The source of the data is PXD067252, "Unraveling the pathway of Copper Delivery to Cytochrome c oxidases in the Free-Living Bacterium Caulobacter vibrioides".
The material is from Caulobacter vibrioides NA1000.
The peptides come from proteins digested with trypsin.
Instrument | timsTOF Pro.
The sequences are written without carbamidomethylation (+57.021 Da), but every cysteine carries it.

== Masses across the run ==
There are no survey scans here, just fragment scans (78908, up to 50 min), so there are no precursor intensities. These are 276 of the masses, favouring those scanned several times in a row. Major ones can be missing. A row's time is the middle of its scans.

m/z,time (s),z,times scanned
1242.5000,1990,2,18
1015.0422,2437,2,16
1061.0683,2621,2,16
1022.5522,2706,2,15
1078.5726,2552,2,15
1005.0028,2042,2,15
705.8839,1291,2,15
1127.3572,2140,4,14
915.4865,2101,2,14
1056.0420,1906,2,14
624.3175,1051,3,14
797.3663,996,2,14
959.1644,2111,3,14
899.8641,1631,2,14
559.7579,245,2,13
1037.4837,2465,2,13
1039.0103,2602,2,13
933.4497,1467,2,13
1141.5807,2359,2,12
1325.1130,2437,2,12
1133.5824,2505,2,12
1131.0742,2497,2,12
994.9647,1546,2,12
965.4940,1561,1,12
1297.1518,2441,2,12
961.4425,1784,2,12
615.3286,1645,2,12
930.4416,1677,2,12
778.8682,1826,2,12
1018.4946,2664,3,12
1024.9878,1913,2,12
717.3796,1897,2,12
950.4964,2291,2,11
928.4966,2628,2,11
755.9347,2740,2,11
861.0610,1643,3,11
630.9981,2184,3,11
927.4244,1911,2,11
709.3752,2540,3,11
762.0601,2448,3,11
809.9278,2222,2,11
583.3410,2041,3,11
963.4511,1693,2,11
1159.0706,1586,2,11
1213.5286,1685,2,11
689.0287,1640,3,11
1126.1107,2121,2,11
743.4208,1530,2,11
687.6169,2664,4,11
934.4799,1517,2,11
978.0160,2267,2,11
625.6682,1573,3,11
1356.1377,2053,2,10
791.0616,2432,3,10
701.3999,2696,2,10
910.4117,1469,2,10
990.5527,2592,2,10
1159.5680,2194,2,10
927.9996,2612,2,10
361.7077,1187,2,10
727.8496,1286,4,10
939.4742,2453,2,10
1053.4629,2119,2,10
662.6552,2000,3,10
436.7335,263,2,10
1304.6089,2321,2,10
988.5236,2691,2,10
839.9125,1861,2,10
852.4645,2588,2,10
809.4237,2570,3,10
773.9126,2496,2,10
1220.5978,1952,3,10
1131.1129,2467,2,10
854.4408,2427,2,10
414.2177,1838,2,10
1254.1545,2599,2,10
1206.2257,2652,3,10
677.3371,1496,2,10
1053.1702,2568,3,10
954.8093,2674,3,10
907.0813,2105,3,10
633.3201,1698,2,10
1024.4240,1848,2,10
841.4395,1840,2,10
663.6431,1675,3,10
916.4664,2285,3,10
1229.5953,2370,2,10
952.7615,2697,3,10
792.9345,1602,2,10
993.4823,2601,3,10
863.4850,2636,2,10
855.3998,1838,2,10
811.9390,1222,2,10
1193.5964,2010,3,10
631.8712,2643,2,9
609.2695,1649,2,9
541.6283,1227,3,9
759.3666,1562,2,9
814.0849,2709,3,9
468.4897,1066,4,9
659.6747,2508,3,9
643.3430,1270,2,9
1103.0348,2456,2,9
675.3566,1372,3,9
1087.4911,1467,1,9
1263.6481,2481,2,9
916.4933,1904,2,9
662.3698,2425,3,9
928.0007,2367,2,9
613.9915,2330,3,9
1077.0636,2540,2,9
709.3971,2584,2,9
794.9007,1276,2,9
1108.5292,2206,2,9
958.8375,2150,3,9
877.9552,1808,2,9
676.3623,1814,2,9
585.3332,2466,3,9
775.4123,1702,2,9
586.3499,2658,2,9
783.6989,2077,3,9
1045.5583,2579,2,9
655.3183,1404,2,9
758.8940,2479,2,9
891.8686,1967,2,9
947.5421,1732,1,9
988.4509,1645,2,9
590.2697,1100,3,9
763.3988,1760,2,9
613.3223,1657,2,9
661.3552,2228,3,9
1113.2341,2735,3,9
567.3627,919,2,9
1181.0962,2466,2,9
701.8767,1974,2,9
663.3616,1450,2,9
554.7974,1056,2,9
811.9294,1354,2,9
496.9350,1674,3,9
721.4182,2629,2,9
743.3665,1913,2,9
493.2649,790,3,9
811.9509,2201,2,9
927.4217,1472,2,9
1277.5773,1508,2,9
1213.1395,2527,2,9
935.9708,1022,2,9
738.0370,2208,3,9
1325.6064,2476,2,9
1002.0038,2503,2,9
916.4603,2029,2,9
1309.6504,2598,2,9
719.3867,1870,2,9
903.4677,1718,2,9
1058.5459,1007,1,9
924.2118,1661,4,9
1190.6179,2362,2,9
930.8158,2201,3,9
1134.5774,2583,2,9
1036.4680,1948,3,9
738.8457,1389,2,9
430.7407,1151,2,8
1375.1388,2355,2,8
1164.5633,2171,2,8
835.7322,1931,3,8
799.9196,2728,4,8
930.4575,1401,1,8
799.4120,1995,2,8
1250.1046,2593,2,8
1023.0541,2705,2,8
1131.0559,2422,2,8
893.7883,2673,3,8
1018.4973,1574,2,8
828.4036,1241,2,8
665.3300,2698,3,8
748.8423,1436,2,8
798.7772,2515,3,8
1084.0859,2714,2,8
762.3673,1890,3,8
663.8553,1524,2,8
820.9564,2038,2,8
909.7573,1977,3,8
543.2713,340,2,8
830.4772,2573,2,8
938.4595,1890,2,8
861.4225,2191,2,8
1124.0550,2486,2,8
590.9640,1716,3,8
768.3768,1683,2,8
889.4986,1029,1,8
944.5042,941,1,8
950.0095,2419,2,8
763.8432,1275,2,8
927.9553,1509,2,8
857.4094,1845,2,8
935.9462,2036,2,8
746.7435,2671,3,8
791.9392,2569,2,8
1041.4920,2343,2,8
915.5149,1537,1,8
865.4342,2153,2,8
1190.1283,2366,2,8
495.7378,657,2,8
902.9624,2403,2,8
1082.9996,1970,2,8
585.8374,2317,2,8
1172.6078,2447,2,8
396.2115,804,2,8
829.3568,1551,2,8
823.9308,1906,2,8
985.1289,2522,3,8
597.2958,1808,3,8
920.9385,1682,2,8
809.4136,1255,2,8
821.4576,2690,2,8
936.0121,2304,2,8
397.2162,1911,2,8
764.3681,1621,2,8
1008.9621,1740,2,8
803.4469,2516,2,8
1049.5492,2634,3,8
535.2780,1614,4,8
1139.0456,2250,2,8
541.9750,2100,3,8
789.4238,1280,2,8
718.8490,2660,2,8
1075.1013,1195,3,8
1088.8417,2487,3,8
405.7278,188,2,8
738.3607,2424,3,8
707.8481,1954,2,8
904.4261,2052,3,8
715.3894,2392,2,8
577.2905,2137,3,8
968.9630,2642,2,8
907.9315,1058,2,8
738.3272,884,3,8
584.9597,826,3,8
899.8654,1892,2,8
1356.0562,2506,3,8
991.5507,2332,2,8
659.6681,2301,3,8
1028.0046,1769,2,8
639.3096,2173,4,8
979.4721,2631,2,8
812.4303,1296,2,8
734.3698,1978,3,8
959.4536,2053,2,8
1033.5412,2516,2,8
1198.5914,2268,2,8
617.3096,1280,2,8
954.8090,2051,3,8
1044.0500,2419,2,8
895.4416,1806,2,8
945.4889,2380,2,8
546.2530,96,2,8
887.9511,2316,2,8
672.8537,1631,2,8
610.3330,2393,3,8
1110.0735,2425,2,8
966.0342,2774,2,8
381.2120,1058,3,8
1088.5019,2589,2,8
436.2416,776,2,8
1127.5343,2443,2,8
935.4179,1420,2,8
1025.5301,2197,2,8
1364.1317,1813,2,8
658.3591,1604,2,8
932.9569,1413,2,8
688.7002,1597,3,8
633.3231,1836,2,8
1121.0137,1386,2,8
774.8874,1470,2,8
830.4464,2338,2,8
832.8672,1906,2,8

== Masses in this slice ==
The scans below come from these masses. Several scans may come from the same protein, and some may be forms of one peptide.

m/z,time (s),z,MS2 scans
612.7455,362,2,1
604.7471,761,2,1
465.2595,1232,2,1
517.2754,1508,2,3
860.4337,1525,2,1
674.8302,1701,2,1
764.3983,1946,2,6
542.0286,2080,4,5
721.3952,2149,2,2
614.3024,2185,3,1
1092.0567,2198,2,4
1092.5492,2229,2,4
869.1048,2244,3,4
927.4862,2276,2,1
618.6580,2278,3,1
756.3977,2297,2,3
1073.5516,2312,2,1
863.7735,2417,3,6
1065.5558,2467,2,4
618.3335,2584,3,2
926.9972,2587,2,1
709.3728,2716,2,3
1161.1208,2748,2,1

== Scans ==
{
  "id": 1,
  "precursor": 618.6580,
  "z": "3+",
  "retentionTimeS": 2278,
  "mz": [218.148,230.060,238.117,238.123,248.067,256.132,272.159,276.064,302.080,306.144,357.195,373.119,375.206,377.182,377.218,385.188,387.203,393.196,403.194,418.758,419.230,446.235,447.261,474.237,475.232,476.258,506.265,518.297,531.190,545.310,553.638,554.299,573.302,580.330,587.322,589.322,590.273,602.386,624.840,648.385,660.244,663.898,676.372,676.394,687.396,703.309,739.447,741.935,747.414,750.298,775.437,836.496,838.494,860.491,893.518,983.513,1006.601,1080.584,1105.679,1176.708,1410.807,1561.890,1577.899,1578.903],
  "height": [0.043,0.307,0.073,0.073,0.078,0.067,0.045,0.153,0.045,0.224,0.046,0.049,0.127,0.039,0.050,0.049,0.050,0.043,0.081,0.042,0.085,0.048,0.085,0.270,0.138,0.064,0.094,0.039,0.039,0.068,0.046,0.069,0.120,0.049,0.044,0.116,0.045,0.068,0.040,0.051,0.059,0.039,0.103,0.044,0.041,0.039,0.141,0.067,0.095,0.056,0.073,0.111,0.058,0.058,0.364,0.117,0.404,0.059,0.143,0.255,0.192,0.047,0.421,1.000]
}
Marked peaks:
218.148 → y(2)
602.386 → y(6)
739.447 → y(7)
836.496 → y(8)
418.758 → y(8)++
893.518 → y(9)
447.261 → y(9)++
1006.601 → y(10)
1105.679 → y(11)
1176.708 → y(12)
1410.807 → y(14)
1578.903 → y(16)
276.064 → b(2)
373.119 → b(3)
531.190 → b(5)
1561.890 → y(16)-NH3
660.244 → b(6)-H2O
248.067 → a(2)
272.159 → int(TVA)
306.144 → int(ASF)
377.182 → int(ASFA)
403.194 → int(PASF)
474.237 → int(PASFA)
573.302 → int(PASFAV)
Call: CDPASFAVLGPHTVALAK - secure
Protein: Histidinol dehydrogenase (hisD, Q9A5V1)

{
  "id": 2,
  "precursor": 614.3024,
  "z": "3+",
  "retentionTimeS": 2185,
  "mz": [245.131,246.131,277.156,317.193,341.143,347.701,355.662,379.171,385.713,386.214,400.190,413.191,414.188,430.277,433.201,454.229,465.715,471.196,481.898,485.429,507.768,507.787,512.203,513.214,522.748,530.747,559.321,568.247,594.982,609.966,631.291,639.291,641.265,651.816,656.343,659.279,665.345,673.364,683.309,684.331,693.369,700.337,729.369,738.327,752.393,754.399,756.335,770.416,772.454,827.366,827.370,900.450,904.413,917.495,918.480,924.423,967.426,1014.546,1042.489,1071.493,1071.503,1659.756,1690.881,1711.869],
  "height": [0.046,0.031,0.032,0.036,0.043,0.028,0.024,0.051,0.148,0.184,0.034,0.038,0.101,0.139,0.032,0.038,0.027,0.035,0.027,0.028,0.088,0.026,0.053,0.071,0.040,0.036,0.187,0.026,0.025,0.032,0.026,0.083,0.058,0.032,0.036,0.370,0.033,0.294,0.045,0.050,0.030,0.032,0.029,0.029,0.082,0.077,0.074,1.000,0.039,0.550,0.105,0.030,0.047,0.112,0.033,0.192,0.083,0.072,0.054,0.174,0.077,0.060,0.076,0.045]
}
Marked peaks:
317.193 → y(3)
430.277 → y(4)
559.321 → y(5)
673.364 → y(6)
770.416 → y(7)
385.713 → y(7)++
917.495 → y(8)
1014.546 → y(9)
507.768 → y(9)++
665.345 → y(12)++
512.203 → b(5)
659.279 → b(6)
756.335 → b(7)
827.366 → b(8)
414.188 → b(8)++
924.423 → b(9)
1071.493 → b(10)
656.343 → y(6)-NH3
900.450 → y(8)-NH3
641.265 → b(6)-H2O
738.327 → b(7)-H2O
245.131 → int(FP)
341.143 → int(PNE)
454.229 → int(PNEI)
471.196 → int(ADHF)
Call: TSADHFPAPFPNEIAAR - secure
Protein: Cytochrome c1 (CCNA_00507, A0A0H3C704)

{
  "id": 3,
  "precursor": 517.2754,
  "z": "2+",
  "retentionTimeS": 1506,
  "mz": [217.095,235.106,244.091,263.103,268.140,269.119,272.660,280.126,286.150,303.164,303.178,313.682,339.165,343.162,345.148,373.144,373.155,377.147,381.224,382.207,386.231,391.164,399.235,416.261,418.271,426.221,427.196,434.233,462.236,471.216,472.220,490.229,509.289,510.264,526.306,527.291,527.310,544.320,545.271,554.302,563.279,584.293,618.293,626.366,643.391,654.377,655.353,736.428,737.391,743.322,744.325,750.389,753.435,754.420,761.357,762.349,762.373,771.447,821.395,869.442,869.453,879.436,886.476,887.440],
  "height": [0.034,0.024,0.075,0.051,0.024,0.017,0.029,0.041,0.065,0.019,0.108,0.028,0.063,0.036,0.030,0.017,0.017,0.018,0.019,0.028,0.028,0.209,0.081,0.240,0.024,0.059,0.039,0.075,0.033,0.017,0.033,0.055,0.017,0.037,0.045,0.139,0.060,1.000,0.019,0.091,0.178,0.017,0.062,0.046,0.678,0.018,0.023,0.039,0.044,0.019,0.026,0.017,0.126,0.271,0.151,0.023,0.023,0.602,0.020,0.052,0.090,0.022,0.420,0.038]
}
Marked peaks:
303.178 → y(2)
416.261 → y(3)
544.320 → y(4)
272.660 → y(4)++
643.391 → y(5)
771.447 → y(6)
386.231 → y(6)++
886.476 → y(7)
263.103 → b(2)
391.164 → b(3)
490.229 → b(4)
618.293 → b(5)
286.150 → y(2)-NH3
399.235 → y(3)-NH3
526.306 → y(4)-H2O
527.291 → y(4)-NH3
626.366 → y(5)-NH3
313.682 → y(5)-NH3++
754.420 → y(6)-NH3
869.453 → y(7)-NH3
373.155 → b(3)-H2O
472.220 → b(4)-H2O
235.106 → a(2)
462.236 → a(4)
244.091 → int(DQ)
343.162 → int(DQV)
Call: FDQVQLQR - secure
Protein: Cytochrome c1 (CCNA_00507, A0A0H3C704)

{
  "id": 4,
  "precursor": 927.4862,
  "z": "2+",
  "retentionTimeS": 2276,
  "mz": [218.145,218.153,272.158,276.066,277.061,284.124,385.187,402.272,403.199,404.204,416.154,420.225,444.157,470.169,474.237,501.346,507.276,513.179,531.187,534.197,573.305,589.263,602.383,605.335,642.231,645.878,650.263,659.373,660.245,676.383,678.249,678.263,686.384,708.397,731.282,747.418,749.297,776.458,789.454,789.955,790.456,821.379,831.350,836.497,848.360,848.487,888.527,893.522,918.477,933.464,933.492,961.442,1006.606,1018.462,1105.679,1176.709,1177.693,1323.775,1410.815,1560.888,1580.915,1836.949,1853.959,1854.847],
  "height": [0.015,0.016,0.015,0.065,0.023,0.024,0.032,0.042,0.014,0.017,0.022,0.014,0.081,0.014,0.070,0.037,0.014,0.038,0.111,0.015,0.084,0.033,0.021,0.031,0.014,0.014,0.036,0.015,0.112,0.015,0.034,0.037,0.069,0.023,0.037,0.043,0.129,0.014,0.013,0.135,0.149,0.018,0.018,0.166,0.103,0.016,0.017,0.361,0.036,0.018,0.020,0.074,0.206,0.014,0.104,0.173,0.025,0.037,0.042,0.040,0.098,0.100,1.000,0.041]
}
Same neutral mass as scan 1, at another charge and at about the same time. The peaks in common include scan 1's y(2), y(6), y(8), y(9), y(10), y(11), y(12) and y(14).
Marked peaks:
218.153 → y(2)
402.272 → y(4)
501.346 → y(5)
602.383 → y(6)
836.497 → y(8)
893.522 → y(9)
1006.606 → y(10)
1105.679 → y(11)
1176.709 → y(12)
1323.775 → y(13)
1410.815 → y(14)
789.955 → y(16)++
276.066 → b(2)
444.157 → b(4)
531.187 → b(5)
678.249 → b(6)
749.297 → b(7)
848.360 → b(8)
961.442 → b(9)
1018.462 → b(10)
1560.888 → y(16)-H2O
513.179 → b(5)-H2O
660.245 → b(6)-H2O
731.282 → b(7)-H2O
650.263 → a(6)
918.477 → precursor-H2O++
1853.959 → precursor
284.124 → int(DPA)
403.199 → int(PASF)
474.237 → int(PASFA)
573.305 → int(PASFAV)
790.456 → y(16)++ isotope
Call: CDPASFAVLGPHTVALAK - secure
Protein: Histidinol dehydrogenase (hisD, Q9A5V1)

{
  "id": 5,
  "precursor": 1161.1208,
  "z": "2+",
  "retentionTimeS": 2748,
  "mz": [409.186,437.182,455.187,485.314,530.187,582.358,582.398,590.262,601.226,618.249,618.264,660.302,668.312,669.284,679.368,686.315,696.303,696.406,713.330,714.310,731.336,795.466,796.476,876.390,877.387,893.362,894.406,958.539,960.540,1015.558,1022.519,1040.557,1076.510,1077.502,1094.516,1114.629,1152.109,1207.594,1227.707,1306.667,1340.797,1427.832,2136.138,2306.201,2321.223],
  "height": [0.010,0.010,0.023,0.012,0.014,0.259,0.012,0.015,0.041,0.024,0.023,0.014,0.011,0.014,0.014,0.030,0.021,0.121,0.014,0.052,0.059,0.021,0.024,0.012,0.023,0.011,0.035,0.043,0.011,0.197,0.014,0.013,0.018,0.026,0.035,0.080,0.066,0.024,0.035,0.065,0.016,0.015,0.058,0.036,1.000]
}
Marked peaks:
485.314 → y(5)
582.358 → y(6)
696.406 → y(7)
795.466 → y(8)
958.539 → y(9)
1015.558 → y(10)
1114.629 → y(11)
1227.707 → y(12)
1340.797 → y(13)
1427.832 → y(14)
2136.138 → y(20)
455.187 → b(5)
618.249 → b(6)
731.336 → b(7)
894.406 → b(8)
1094.516 → b(10)
1207.594 → b(11)
1306.667 → b(12)
679.368 → y(7)-NH3
437.182 → b(5)-H2O
601.226 → b(6)-NH3
713.330 → b(7)-H2O
714.310 → b(7)-NH3
876.390 → b(8)-H2O
877.387 → b(8)-NH3
1076.510 → b(10)-H2O
1077.502 → b(10)-NH3
590.262 → a(6)
1152.109 → precursor-H2O++
2321.223 → precursor
Call: ANGPDYIYSLLVGYVNPPAGLK - secure
Protein: Cytochrome c1 (CCNA_00507, A0A0H3C704)

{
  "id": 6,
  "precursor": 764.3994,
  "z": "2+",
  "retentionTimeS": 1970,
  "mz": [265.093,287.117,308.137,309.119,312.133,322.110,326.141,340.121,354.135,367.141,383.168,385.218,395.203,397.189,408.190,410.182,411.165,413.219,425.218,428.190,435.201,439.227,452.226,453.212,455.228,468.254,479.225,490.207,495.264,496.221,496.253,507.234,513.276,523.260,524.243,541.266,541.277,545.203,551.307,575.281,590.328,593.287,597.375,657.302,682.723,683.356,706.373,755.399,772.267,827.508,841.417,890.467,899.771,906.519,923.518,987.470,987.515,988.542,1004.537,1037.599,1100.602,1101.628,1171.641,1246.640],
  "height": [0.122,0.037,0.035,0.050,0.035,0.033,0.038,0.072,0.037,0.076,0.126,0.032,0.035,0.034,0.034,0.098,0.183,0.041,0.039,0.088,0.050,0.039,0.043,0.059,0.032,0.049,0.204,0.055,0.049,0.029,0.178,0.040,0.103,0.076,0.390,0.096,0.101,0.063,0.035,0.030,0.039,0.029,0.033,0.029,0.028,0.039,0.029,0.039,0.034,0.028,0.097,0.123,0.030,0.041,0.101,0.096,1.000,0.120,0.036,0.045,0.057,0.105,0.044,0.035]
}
Marked peaks:
890.467 → y(8)
987.515 → y(9)
1100.602 → y(10)
1171.641 → y(11)
428.190 → b(6)
541.277 → b(7)
923.518 → y(9)-CH4SO
340.121 → b(5)-NH3
410.182 → b(6)-H2O
411.165 → b(6)-NH3
523.260 → b(7)-H2O
524.243 → b(7)-NH3
1246.640 → b(14)-CH4SO
513.276 → a(7)
755.399 → precursor-H2O++
Call: GANGGALPPDM[Oxidation]SLLAK - probable
Protein: Cytochrome c1 (CCNA_00507, A0A0H3C704)

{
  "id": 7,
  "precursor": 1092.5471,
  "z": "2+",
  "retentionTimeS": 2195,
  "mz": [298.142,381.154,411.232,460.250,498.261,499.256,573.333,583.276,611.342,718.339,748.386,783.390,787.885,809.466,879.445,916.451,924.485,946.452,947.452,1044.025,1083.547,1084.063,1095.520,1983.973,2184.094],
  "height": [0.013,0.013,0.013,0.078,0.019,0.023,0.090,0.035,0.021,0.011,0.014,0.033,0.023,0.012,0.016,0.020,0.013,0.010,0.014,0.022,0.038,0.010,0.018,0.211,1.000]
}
Marked peaks:
460.250 → y(4)
573.333 → y(5)
809.466 → y(7)
924.485 → y(8)
879.445 → y(17)++
1983.973 → y(19)
498.261 → b(5)
611.342 → b(6)
783.390 → b(8)
946.452 → b(9)
1083.547 → precursor-H2O++
2184.094 → precursor
298.142 → int(PEA)
583.276 → int(PEAIGD)
Call: VTPEAIGDYVAGSN[Deamidated]HVLPTSR - secure
Protein: Histidinol dehydrogenase (hisD, Q9A5V1)

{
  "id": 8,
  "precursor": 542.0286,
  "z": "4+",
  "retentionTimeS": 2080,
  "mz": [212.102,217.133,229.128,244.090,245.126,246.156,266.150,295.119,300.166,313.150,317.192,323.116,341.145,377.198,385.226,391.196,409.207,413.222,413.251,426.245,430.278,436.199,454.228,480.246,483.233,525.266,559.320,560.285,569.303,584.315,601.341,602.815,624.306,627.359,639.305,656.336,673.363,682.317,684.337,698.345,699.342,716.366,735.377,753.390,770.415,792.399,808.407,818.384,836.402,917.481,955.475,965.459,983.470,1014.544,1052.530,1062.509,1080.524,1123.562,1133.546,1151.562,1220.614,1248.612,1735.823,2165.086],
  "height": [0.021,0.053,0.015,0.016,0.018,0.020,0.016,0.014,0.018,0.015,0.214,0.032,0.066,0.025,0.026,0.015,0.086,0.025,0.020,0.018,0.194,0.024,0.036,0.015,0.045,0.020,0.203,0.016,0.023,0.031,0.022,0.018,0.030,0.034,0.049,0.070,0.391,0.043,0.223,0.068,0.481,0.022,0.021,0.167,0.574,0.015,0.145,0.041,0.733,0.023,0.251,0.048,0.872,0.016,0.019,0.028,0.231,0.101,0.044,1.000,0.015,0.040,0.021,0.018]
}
Relative to scan 2, the neutral mass is about 324.20 Da heavier. Recurring here: scan 2's y(3), y(4), y(5), y(6), y(7), y(8) and y(9). Shifted by that mass: that scan's b(5) to 836.402 (b(8) here), b(6) to 983.470 (b(9) here), b(7) to 1080.524 (b(10) here), b(8) to 1151.562 (b(11) here), b(9) to 1248.612 (b(12) here).
Marked peaks:
246.156 → y(2)
317.192 → y(3)
430.278 → y(4)
559.320 → y(5)
673.363 → y(6)
770.415 → y(7)
917.481 → y(8)
1014.544 → y(9)
426.245 → b(4)
584.315 → b(6)
699.342 → b(7)
836.402 → b(8)
983.470 → b(9)
1080.524 → b(10)
1151.562 → b(11)
1248.612 → b(12)
698.345 → b(13)++
1735.823 → b(16)
229.128 → y(2)-NH3
300.166 → y(3)-NH3
413.251 → y(4)-NH3
656.336 → y(6)-NH3
753.390 → y(7)-NH3
377.198 → y(7)-NH3++
682.317 → b(7)-NH3
818.384 → b(8)-H2O
965.459 → b(9)-H2O
483.233 → b(9)-H2O++
1062.509 → b(10)-H2O
1133.546 → b(11)-H2O
808.407 → a(8)
955.475 → a(9)
1052.530 → a(10)
1123.562 → a(11)
1220.614 → a(12)
2165.086 → precursor
212.102 → int(PN)
217.133 → int(FP-CO)
245.126 → int(FP)
266.150 → int(PAP)
341.145 → int(PNE)
454.228 → int(PNEI)
525.266 → int(PNEIA)
Call: RPATSADHFPAPFPNEIAAR - secure
Protein: Cytochrome c1 (CCNA_00507, A0A0H3C704)

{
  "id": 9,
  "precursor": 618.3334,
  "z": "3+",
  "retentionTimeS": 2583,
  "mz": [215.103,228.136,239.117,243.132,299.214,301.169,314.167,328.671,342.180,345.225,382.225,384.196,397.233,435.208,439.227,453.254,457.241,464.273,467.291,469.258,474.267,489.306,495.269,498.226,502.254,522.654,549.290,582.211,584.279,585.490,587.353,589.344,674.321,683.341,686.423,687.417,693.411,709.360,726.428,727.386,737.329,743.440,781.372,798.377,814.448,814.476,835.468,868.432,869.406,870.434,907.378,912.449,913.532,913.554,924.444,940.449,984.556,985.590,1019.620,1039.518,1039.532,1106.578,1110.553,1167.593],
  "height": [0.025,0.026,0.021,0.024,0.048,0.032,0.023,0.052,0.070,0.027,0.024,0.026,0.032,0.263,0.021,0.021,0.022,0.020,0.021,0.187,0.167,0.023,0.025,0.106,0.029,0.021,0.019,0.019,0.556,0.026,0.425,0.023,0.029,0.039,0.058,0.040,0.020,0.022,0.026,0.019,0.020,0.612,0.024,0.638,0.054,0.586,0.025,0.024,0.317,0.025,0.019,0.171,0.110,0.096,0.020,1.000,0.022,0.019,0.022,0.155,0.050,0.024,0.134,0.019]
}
Marked peaks:
345.225 → y(3)
474.267 → y(4)
587.353 → y(5)
686.423 → y(6)
743.440 → y(7)
814.476 → y(8)
913.554 → y(9)
469.258 → b(5)
584.279 → b(6)
683.341 → b(7)
342.180 → b(7)++
798.377 → b(8)
869.406 → b(9)
435.208 → b(9)++
940.449 → b(10)
1039.518 → b(11)
1110.553 → b(12)
1167.593 → b(13)
457.241 → y(4)-NH3
726.428 → y(7)-NH3
912.449 → a(10)
215.103 → int(DV)
228.136 → int(VAG)
243.132 → int(LE)
Call: RGSPADVDAAVAGVLEAVR - secure
Protein: Histidinol dehydrogenase (hisD, Q9A5V1)

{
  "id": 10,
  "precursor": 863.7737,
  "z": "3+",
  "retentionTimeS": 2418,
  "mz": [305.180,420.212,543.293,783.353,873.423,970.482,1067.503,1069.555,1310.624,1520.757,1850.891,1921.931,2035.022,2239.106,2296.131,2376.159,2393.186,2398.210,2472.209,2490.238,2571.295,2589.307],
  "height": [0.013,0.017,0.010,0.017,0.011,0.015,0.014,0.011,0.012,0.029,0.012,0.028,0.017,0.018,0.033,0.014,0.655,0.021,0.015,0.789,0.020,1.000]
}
Marked peaks:
305.180 → y(3)
420.212 → y(4)
783.353 → y(7)
1067.503 → y(10)
1310.624 → y(12)
1520.757 → y(14)
1850.891 → y(17)
1921.931 → y(18)
2035.022 → y(19)
2239.106 → y(21)
2296.131 → y(22)
2393.186 → y(23)
2490.238 → y(24)
1069.555 → b(11)
2376.159 → y(23)-NH3
2472.209 → y(24)-H2O
2589.307 → precursor
543.293 → int(PGGFIA)
Call: VPPGGFIAMAQPLKDGQVTFDDGTK - secure
Protein: Cytochrome c1 (CCNA_00507, A0A0H3C704)

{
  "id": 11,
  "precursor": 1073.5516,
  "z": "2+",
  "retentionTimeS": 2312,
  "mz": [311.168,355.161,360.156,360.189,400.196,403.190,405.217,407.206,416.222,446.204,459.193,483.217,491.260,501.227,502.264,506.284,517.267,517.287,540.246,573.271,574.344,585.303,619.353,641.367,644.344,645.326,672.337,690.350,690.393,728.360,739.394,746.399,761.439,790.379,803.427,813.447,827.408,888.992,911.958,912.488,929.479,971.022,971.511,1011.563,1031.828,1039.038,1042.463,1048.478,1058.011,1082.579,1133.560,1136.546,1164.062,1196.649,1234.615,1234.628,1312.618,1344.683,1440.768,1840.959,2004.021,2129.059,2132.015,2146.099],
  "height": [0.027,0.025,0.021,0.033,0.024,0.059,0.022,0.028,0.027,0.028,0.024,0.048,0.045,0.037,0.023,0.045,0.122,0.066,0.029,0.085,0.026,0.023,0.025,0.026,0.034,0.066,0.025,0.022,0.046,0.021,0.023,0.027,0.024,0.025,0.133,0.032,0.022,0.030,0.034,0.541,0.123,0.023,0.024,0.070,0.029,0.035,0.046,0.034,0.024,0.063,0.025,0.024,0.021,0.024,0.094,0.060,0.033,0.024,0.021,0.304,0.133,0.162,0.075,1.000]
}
Marked peaks:
517.267 → y(5)
912.488 → y(9)
1011.563 → y(10)
506.284 → y(10)++
1082.579 → y(11)
1196.649 → y(12)
672.337 → y(13)++
1840.959 → y(18)
2004.021 → y(19)
403.190 → b(4)
690.350 → b(7)
803.427 → b(8)
1234.615 → b(12)
573.271 → b(6)-H2O
2146.099 → precursor
446.204 → int(LM[Oxidation]NA)
645.326 → int(PSTVLM[Oxidation])
Call: AAYPSTVLM[Oxidation]NAVPAQVAGVDR - secure
Protein: Histidinol dehydrogenase (hisD, Q9A5V1)

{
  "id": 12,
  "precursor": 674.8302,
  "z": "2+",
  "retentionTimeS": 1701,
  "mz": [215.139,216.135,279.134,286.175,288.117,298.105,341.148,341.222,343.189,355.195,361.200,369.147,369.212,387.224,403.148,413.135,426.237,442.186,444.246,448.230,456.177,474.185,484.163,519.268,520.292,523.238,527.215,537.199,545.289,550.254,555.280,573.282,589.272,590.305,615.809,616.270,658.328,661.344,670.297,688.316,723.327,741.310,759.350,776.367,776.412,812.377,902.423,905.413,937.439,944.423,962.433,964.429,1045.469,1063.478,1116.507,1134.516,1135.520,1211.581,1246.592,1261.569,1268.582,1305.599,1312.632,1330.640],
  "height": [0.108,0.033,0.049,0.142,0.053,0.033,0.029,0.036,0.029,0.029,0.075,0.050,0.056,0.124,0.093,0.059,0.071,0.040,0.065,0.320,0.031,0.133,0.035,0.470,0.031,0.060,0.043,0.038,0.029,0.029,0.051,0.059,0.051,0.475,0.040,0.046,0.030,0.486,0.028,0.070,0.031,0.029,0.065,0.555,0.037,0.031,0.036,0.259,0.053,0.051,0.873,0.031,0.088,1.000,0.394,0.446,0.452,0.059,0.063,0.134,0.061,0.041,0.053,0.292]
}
Marked peaks:
361.200 → y(2)
448.230 → y(3)
519.268 → y(4)
590.305 → y(5)
661.344 → y(6)
776.367 → y(7)
905.413 → y(8)
962.433 → y(9)
1063.478 → y(10)
1134.516 → y(11)
215.139 → b(2)
286.175 → b(3)
387.224 → b(4)
444.246 → b(5)
573.282 → b(6)
688.316 → b(7)
759.350 → b(8)
343.189 → y(2)-H2O
944.423 → y(9)-H2O
1045.469 → y(10)-H2O
523.238 → y(10)-H2O++
1116.507 → y(11)-H2O
369.212 → b(4)-H2O
426.237 → b(5)-H2O
555.280 → b(6)-H2O
670.297 → b(7)-H2O
812.377 → b(9)-H2O
288.117 → int(TGE)
403.148 → int(TGED)
1135.520 → y(11) isotope
Call: TLATGEDAAASWR - secure
Protein: Histidinol dehydrogenase (hisD, Q9A5V1)

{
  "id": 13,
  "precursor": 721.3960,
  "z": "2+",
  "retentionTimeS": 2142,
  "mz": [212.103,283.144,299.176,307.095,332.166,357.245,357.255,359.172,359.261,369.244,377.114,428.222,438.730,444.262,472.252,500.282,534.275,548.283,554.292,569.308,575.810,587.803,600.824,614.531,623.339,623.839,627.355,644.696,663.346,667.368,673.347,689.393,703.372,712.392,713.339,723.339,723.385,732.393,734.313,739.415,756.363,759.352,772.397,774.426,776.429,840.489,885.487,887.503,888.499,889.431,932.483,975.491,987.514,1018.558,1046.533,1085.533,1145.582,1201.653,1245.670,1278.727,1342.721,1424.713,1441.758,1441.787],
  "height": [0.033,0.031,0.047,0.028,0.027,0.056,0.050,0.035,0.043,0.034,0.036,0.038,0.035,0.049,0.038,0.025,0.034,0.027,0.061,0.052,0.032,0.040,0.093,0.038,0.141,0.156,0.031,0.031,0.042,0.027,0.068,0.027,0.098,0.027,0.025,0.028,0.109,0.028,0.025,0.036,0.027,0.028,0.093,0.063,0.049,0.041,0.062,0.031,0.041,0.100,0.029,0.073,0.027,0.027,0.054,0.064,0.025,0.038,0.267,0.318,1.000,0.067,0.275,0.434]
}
Against scan 10, the neutral mass is about 1147.52 Da lighter. Moved by the same mass: scan 10's y(17) to 703.372 (y(6) here), y(18) to 774.426 (y(7) here), y(19) to 887.503 (y(8) here), y(23) to 1245.670 (y(12) here), y(24) to 1342.721 (y(13) here).
Marked peaks:
357.245 → y(3)
703.372 → y(6)
774.426 → y(7)
887.503 → y(8)
444.262 → y(8)++
1245.670 → y(12)
623.339 → y(12)++
1342.721 → y(13)
739.415 → b(8)
1085.533 → b(11)
1278.727 → y(13)-CH4SO
663.346 → y(13)-NH3++
712.392 → precursor-H2O++
1441.787 → precursor
212.103 → int(PGG)
332.166 → int(IAM[Oxidation])
359.172 → int(PGGF)
569.308 → int(PPGGFI)
623.839 → y(12)++ isotope
Call: VPPGGFIAM[Oxidation]AQPLK - probable
Protein: Cytochrome c1 (CCNA_00507, A0A0H3C704)

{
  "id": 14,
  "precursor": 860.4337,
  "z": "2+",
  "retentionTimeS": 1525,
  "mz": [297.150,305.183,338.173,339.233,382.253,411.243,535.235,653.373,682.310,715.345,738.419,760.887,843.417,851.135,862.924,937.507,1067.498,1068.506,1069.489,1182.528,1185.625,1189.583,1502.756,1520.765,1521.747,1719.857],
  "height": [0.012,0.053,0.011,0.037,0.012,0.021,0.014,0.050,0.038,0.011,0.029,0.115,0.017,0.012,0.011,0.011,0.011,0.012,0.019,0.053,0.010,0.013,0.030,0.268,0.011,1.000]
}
Against scan 10, the neutral mass is about 869.45 Da lighter. Shared peaks include scan 10's y(3), y(10) and y(14).
Marked peaks:
305.183 → y(3)
535.235 → y(5)
682.310 → y(6)
1067.498 → y(10)
1182.528 → y(11)
1520.765 → y(14)
760.887 → y(14)++
297.150 → b(3)
653.373 → b(6)
937.507 → b(9)
1185.625 → b(11)
1502.756 → y(14)-H2O
1719.857 → precursor
1068.506 → y(10) isotope
Call: AQPLKDGQVTFDDGTK - secure
Protein: Cytochrome c1 (CCNA_00507, A0A0H3C704)

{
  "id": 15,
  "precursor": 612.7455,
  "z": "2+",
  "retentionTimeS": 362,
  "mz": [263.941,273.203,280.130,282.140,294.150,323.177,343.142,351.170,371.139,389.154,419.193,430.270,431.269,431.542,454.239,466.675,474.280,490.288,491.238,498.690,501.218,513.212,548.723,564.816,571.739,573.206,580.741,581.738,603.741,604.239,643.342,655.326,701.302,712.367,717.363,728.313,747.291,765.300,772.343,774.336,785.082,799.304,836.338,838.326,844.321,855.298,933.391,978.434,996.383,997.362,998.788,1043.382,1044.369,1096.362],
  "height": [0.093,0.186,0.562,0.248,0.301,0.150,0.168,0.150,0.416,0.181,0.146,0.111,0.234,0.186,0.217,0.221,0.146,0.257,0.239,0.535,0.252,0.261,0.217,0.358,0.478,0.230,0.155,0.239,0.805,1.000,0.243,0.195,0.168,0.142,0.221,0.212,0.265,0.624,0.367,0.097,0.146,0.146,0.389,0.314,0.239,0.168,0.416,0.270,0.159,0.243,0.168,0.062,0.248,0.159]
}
Marked peaks:
294.150 → y(2)
765.300 → y(6)
836.338 → y(7)
996.383 → y(8)
498.690 → y(8)++
389.154 → b(3)
844.321 → b(7)
501.218 → y(4)-NH3
701.302 → y(6)-CH4SO
747.291 → y(6)-H2O
772.343 → y(7)-CH4SO
371.139 → b(3)-H2O
603.741 → precursor-H2O++
604.239 → precursor-NH3++
Call: EVCASCHSM[Oxidation]K - secure
Protein: Cytochrome c1 (CCNA_00507, A0A0H3C704)

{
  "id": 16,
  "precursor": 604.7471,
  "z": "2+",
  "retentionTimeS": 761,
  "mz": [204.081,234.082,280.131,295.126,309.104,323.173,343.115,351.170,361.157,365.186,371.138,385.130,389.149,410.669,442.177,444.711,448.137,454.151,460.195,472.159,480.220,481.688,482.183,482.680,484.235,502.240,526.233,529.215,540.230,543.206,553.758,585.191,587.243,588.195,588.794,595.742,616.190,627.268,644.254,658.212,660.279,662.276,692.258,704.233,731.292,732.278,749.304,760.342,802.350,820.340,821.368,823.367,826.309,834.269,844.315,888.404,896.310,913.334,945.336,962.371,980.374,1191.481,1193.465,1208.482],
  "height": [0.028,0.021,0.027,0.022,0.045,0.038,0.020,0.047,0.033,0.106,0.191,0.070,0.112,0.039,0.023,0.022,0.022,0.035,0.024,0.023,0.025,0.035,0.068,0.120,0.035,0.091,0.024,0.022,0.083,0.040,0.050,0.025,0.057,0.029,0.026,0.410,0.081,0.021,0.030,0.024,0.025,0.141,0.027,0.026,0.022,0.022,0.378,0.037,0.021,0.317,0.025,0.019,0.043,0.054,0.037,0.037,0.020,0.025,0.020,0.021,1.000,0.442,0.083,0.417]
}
Relative to scan 15, the neutral mass is about 16.00 Da lighter. Shared peaks include scan 15's b(3) and b(7). Moved by the same mass: scan 15's y(6) to 749.304, y(7) to 820.340, y(8) to 980.374.
Marked peaks:
365.186 → y(3)
502.240 → y(4)
662.276 → y(5)
749.304 → y(6)
820.340 → y(7)
410.669 → y(7)++
980.374 → y(8)
540.230 → y(9)++
389.149 → b(3)
460.195 → b(4)
844.315 → b(7)
484.235 → y(4)-H2O
644.254 → y(5)-H2O
731.292 → y(6)-H2O
732.278 → y(6)-NH3
962.371 → y(8)-H2O
481.688 → y(8)-H2O++
482.183 → y(8)-NH3++
371.138 → b(3)-H2O
442.177 → b(4)-H2O
529.215 → b(5)-H2O
826.309 → b(7)-H2O
913.334 → b(8)-H2O
361.157 → a(3)
595.742 → precursor-H2O++
1208.482 → precursor
385.130 → int(SCH)
472.159 → int(SCHS)
Call: EVCASCHSMK - secure
Protein: Cytochrome c1 (CCNA_00507, A0A0H3C704)

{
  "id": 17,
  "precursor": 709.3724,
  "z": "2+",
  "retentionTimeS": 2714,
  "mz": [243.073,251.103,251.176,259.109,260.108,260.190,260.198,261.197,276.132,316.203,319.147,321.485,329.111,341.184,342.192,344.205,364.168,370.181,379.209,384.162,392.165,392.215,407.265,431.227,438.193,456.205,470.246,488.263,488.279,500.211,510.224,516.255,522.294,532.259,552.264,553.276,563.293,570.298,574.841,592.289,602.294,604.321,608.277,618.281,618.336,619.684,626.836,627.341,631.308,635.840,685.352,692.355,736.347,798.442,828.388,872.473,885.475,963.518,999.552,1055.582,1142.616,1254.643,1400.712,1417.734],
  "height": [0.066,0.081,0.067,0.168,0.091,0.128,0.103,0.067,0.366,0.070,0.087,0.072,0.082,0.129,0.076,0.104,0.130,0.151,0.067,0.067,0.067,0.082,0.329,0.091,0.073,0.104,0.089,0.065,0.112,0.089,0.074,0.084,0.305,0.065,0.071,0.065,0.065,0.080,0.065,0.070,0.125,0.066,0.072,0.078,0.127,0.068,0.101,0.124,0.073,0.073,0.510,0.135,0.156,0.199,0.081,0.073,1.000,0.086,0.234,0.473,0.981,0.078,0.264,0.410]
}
Marked peaks:
260.198 → y(2)
407.265 → y(3)
522.294 → y(4)
685.352 → y(5)
798.442 → y(6)
885.475 → y(7)
1055.582 → y(9)
1142.616 → y(10)
635.840 → y(11)++
276.132 → b(2)
563.293 → y(10)-NH3++
626.836 → y(11)-H2O++
259.109 → b(2)-NH3
602.294 → b(6)-H2O
1417.734 → precursor
627.341 → y(11)-H2O++ isotope
Call: FQSGLSIYDFIK - secure
Protein: Histidinol dehydrogenase (hisD, Q9A5V1)

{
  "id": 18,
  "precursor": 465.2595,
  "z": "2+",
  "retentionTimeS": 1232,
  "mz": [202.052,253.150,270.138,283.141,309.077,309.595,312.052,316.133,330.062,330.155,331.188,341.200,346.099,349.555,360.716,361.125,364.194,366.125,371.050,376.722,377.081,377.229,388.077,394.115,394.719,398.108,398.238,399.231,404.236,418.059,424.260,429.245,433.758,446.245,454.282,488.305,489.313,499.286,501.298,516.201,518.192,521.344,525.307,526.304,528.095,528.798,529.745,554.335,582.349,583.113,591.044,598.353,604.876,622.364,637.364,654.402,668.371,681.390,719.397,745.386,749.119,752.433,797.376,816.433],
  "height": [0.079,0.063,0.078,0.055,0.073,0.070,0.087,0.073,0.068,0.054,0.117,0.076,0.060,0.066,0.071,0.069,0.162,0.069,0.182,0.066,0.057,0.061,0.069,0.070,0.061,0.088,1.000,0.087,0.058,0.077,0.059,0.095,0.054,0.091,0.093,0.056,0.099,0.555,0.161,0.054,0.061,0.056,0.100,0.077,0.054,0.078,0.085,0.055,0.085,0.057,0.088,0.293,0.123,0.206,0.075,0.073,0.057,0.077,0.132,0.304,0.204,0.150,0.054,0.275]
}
Marked peaks:
398.238 → y(4)
499.286 → y(5)
598.353 → y(6)
745.386 → y(7)
816.433 → y(8)
681.390 → y(7)-CH4SO
364.194 → y(7)-H2O++
Call: IAM[Oxidation]VTPPGK - secure
Protein: Histidinol dehydrogenase (hisD, Q9A5V1)

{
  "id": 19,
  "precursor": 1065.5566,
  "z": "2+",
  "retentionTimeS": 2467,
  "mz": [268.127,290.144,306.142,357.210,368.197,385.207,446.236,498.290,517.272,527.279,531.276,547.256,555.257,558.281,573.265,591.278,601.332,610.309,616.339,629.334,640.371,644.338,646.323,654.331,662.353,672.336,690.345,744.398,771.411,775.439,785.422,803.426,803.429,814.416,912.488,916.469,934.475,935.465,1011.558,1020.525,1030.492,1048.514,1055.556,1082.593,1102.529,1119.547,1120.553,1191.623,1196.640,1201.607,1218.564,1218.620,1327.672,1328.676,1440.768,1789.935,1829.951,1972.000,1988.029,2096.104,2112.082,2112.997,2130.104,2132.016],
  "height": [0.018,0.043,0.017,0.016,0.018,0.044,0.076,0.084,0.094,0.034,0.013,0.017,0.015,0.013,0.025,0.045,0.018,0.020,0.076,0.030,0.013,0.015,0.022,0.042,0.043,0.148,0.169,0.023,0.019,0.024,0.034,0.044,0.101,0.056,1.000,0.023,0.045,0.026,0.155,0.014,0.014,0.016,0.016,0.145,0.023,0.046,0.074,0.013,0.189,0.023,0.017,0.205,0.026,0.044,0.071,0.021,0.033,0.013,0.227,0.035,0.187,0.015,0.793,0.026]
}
Against scan 11, the neutral mass is about 15.99 Da lighter. Shared peaks include that scan's b(7), b(8), y(5), y(9), y(10), y(11) and y(12). Shifted by that mass: scan 11's b(12) to 1218.620, y(19) to 1988.029.
Marked peaks:
290.144 → y(2)
446.236 → y(4)
517.272 → y(5)
616.339 → y(6)
744.398 → y(7)
912.488 → y(9)
1011.558 → y(10)
1082.593 → y(11)
1196.640 → y(12)
1327.672 → y(13)
1440.768 → y(14)
1988.029 → y(19)
306.142 → b(3)
591.278 → b(6)
690.345 → b(7)
803.429 → b(8)
934.475 → b(9)
1048.514 → b(10)
1119.547 → b(11)
1218.620 → b(12)
573.265 → b(6)-H2O
672.336 → b(7)-H2O
785.422 → b(8)-H2O
916.469 → b(9)-H2O
1030.492 → b(10)-H2O
1102.529 → b(11)-NH3
662.353 → a(7)
775.439 → a(8)
1020.525 → a(10)
2130.104 → precursor
385.207 → int(PSTV)
498.290 → int(PSTVL)
629.334 → int(PSTVLM)
Call: AAYPSTVLMNAVPAQVAGVDR - secure
Protein: Histidinol dehydrogenase (hisD, Q9A5V1)

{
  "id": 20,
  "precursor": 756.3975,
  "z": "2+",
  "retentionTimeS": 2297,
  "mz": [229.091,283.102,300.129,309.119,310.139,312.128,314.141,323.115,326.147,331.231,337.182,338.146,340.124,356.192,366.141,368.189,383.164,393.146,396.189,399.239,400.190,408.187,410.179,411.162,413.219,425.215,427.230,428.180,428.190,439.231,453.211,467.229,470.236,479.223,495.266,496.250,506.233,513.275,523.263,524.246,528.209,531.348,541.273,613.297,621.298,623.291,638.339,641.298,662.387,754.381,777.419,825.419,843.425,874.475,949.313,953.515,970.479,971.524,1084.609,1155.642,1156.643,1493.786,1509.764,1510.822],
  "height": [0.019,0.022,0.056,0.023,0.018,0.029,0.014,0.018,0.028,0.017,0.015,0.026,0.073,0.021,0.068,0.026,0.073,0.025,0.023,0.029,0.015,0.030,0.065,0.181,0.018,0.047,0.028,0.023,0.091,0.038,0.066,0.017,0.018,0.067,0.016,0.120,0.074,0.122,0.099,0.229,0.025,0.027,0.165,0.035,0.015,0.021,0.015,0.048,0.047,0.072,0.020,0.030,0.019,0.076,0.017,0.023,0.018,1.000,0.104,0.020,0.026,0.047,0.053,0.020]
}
Compared with scan 6, this peptide measures about 16.00 Da lighter. Recurring here: scan 6's b(6) and b(7). Moved by the same mass: scan 6's y(8) to 874.475, y(9) to 971.524, y(10) to 1084.609, y(11) to 1155.642.
Marked peaks:
331.231 → y(3)
531.348 → y(5)
662.387 → y(6)
777.419 → y(7)
874.475 → y(8)
971.524 → y(9)
1084.609 → y(10)
1155.642 → y(11)
300.129 → b(4)
428.190 → b(6)
541.273 → b(7)
953.515 → y(9)-H2O
283.102 → b(4)-NH3
340.124 → b(5)-NH3
410.179 → b(6)-H2O
411.162 → b(6)-NH3
523.263 → b(7)-H2O
524.246 → b(7)-NH3
621.298 → b(8)-NH3
513.275 → a(7)
229.091 → int(NGG)
310.139 → int(PPD)
528.209 → int(PPDMS)
641.298 → int(PPDMSL)
1156.643 → y(11) isotope
Call: GANGGALPPDMSLLAK - secure
Protein: Cytochrome c1 (CCNA_00507, A0A0H3C704)

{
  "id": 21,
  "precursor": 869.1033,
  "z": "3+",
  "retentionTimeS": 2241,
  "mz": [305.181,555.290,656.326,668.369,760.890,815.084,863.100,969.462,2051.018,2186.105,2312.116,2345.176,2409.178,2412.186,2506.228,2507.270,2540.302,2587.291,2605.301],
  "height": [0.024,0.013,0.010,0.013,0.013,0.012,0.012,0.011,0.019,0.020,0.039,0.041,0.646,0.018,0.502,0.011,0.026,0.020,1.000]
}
Against scan 10, this peptide measures about 15.99 Da heavier. Recurring here: scan 10's y(3). Moved by the same mass: that scan's y(19) to 2051.018, y(22) to 2312.116, y(23) to 2409.178, y(24) to 2506.228.
Marked peaks:
305.181 → y(3)
760.890 → y(14)++
969.462 → y(18)++
2051.018 → y(19)
2312.116 → y(22)
2409.178 → y(23)
2506.228 → y(24)
555.290 → b(6)
668.369 → b(7)
2186.105 → b(21)
2345.176 → y(23)-CH4SO
863.100 → precursor-H2O+++
2605.301 → precursor
Call: VPPGGFIAM[Oxidation]AQPLKDGQVTFDDGTK - probable
Protein: Cytochrome c1 (CCNA_00507, A0A0H3C704)

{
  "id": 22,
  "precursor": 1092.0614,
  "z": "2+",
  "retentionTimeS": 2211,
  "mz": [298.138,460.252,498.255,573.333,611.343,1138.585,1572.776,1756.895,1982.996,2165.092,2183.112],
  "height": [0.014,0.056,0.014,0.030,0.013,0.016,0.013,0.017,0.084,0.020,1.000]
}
Relative to scan 7, this peptide measures about 0.97 Da lighter. The peaks in common include that scan's b(5), b(6), y(4) and y(5). Shifted by that mass: scan 7's y(19) to 1982.996.
Marked peaks:
460.252 → y(4)
573.333 → y(5)
1138.585 → y(11)
1572.776 → y(15)
1756.895 → y(17)
1982.996 → y(19)
498.255 → b(5)
611.343 → b(6)
2183.112 → precursor
Call: VTPEAIGDYVAGSNHVLPTSR - probable
Protein: Histidinol dehydrogenase (hisD, Q9A5V1)

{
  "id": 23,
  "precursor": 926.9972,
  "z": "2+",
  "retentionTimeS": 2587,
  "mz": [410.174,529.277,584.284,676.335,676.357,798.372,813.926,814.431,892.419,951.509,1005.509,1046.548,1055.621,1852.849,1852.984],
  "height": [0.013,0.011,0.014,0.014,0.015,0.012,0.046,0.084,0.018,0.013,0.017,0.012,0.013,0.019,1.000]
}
Marked peaks:
1055.621 → y(11)
584.284 → b(6)
798.372 → b(8)
1852.984 → precursor
Call: RGSPADVDAAVAGVLEAVR - uncertain
Protein: Histidinol dehydrogenase (hisD, Q9A5V1), if the peptide is right

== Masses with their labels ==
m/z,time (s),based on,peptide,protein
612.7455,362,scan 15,EVCASCHSM[Oxidation]K,Cytochrome c1 (A0A0H3C704)
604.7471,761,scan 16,EVCASCHSMK,Cytochrome c1 (A0A0H3C704)
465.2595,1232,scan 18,IAM[Oxidation]VTPPGK,hisD
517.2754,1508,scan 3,FDQVQLQR,Cytochrome c1 (A0A0H3C704)
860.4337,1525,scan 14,AQPLKDGQVTFDDGTK,Cytochrome c1 (A0A0H3C704)
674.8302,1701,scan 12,TLATGEDAAASWR,hisD
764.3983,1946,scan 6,GANGGALPPDM[Oxidation]SLLAK,Cytochrome c1 (A0A0H3C704)
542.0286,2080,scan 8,RPATSADHFPAPFPNEIAAR,Cytochrome c1 (A0A0H3C704)
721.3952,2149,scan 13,VPPGGFIAM[Oxidation]AQPLK,Cytochrome c1 (A0A0H3C704)
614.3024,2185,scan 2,TSADHFPAPFPNEIAAR,Cytochrome c1 (A0A0H3C704)
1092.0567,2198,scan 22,VTPEAIGDYVAGSNHVLPTSR,hisD
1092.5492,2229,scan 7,VTPEAIGDYVAGSN[Deamidated]HVLPTSR,hisD
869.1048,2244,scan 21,VPPGGFIAM[Oxidation]AQPLKDGQVTFDDGTK,Cytochrome c1 (A0A0H3C704)
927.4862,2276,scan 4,CDPASFAVLGPHTVALAK,hisD
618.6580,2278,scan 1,CDPASFAVLGPHTVALAK,hisD
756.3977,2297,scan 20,GANGGALPPDMSLLAK,Cytochrome c1 (A0A0H3C704)
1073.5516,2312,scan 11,AAYPSTVLM[Oxidation]NAVPAQVAGVDR,hisD
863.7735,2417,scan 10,VPPGGFIAMAQPLKDGQVTFDDGTK,Cytochrome c1 (A0A0H3C704)
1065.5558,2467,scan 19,AAYPSTVLMNAVPAQVAGVDR,hisD
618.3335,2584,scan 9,RGSPADVDAAVAGVLEAVR,hisD
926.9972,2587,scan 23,RGSPADVDAAVAGVLEAVR (uncertain),"hisD, if the peptide is right"
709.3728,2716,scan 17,FQSGLSIYDFIK,hisD
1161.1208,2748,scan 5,ANGPDYIYSLLVGYVNPPAGLK,Cytochrome c1 (A0A0H3C704)

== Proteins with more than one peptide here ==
- Scans 1, 4, 7, 9, 11, 12, 17, 18, 19 and 22: 7 peptides of Histidinol dehydrogenase (hisD, Q9A5V1). These scans cover residues 23-41, 135-164, 288-300, 350-370, 374-385 and 392-409 of its 428 residues. Scan 23 may belong here too.
- Scans 2, 3, 5, 6, 8, 10, 13, 14, 15, 16, 20 and 21: 9 peptides of Cytochrome c1 (CCNA_00507, A0A0H3C704). These scans cover residues 43-50, 57-66, 116-151, 154-175 and 201-225 of its 281 residues.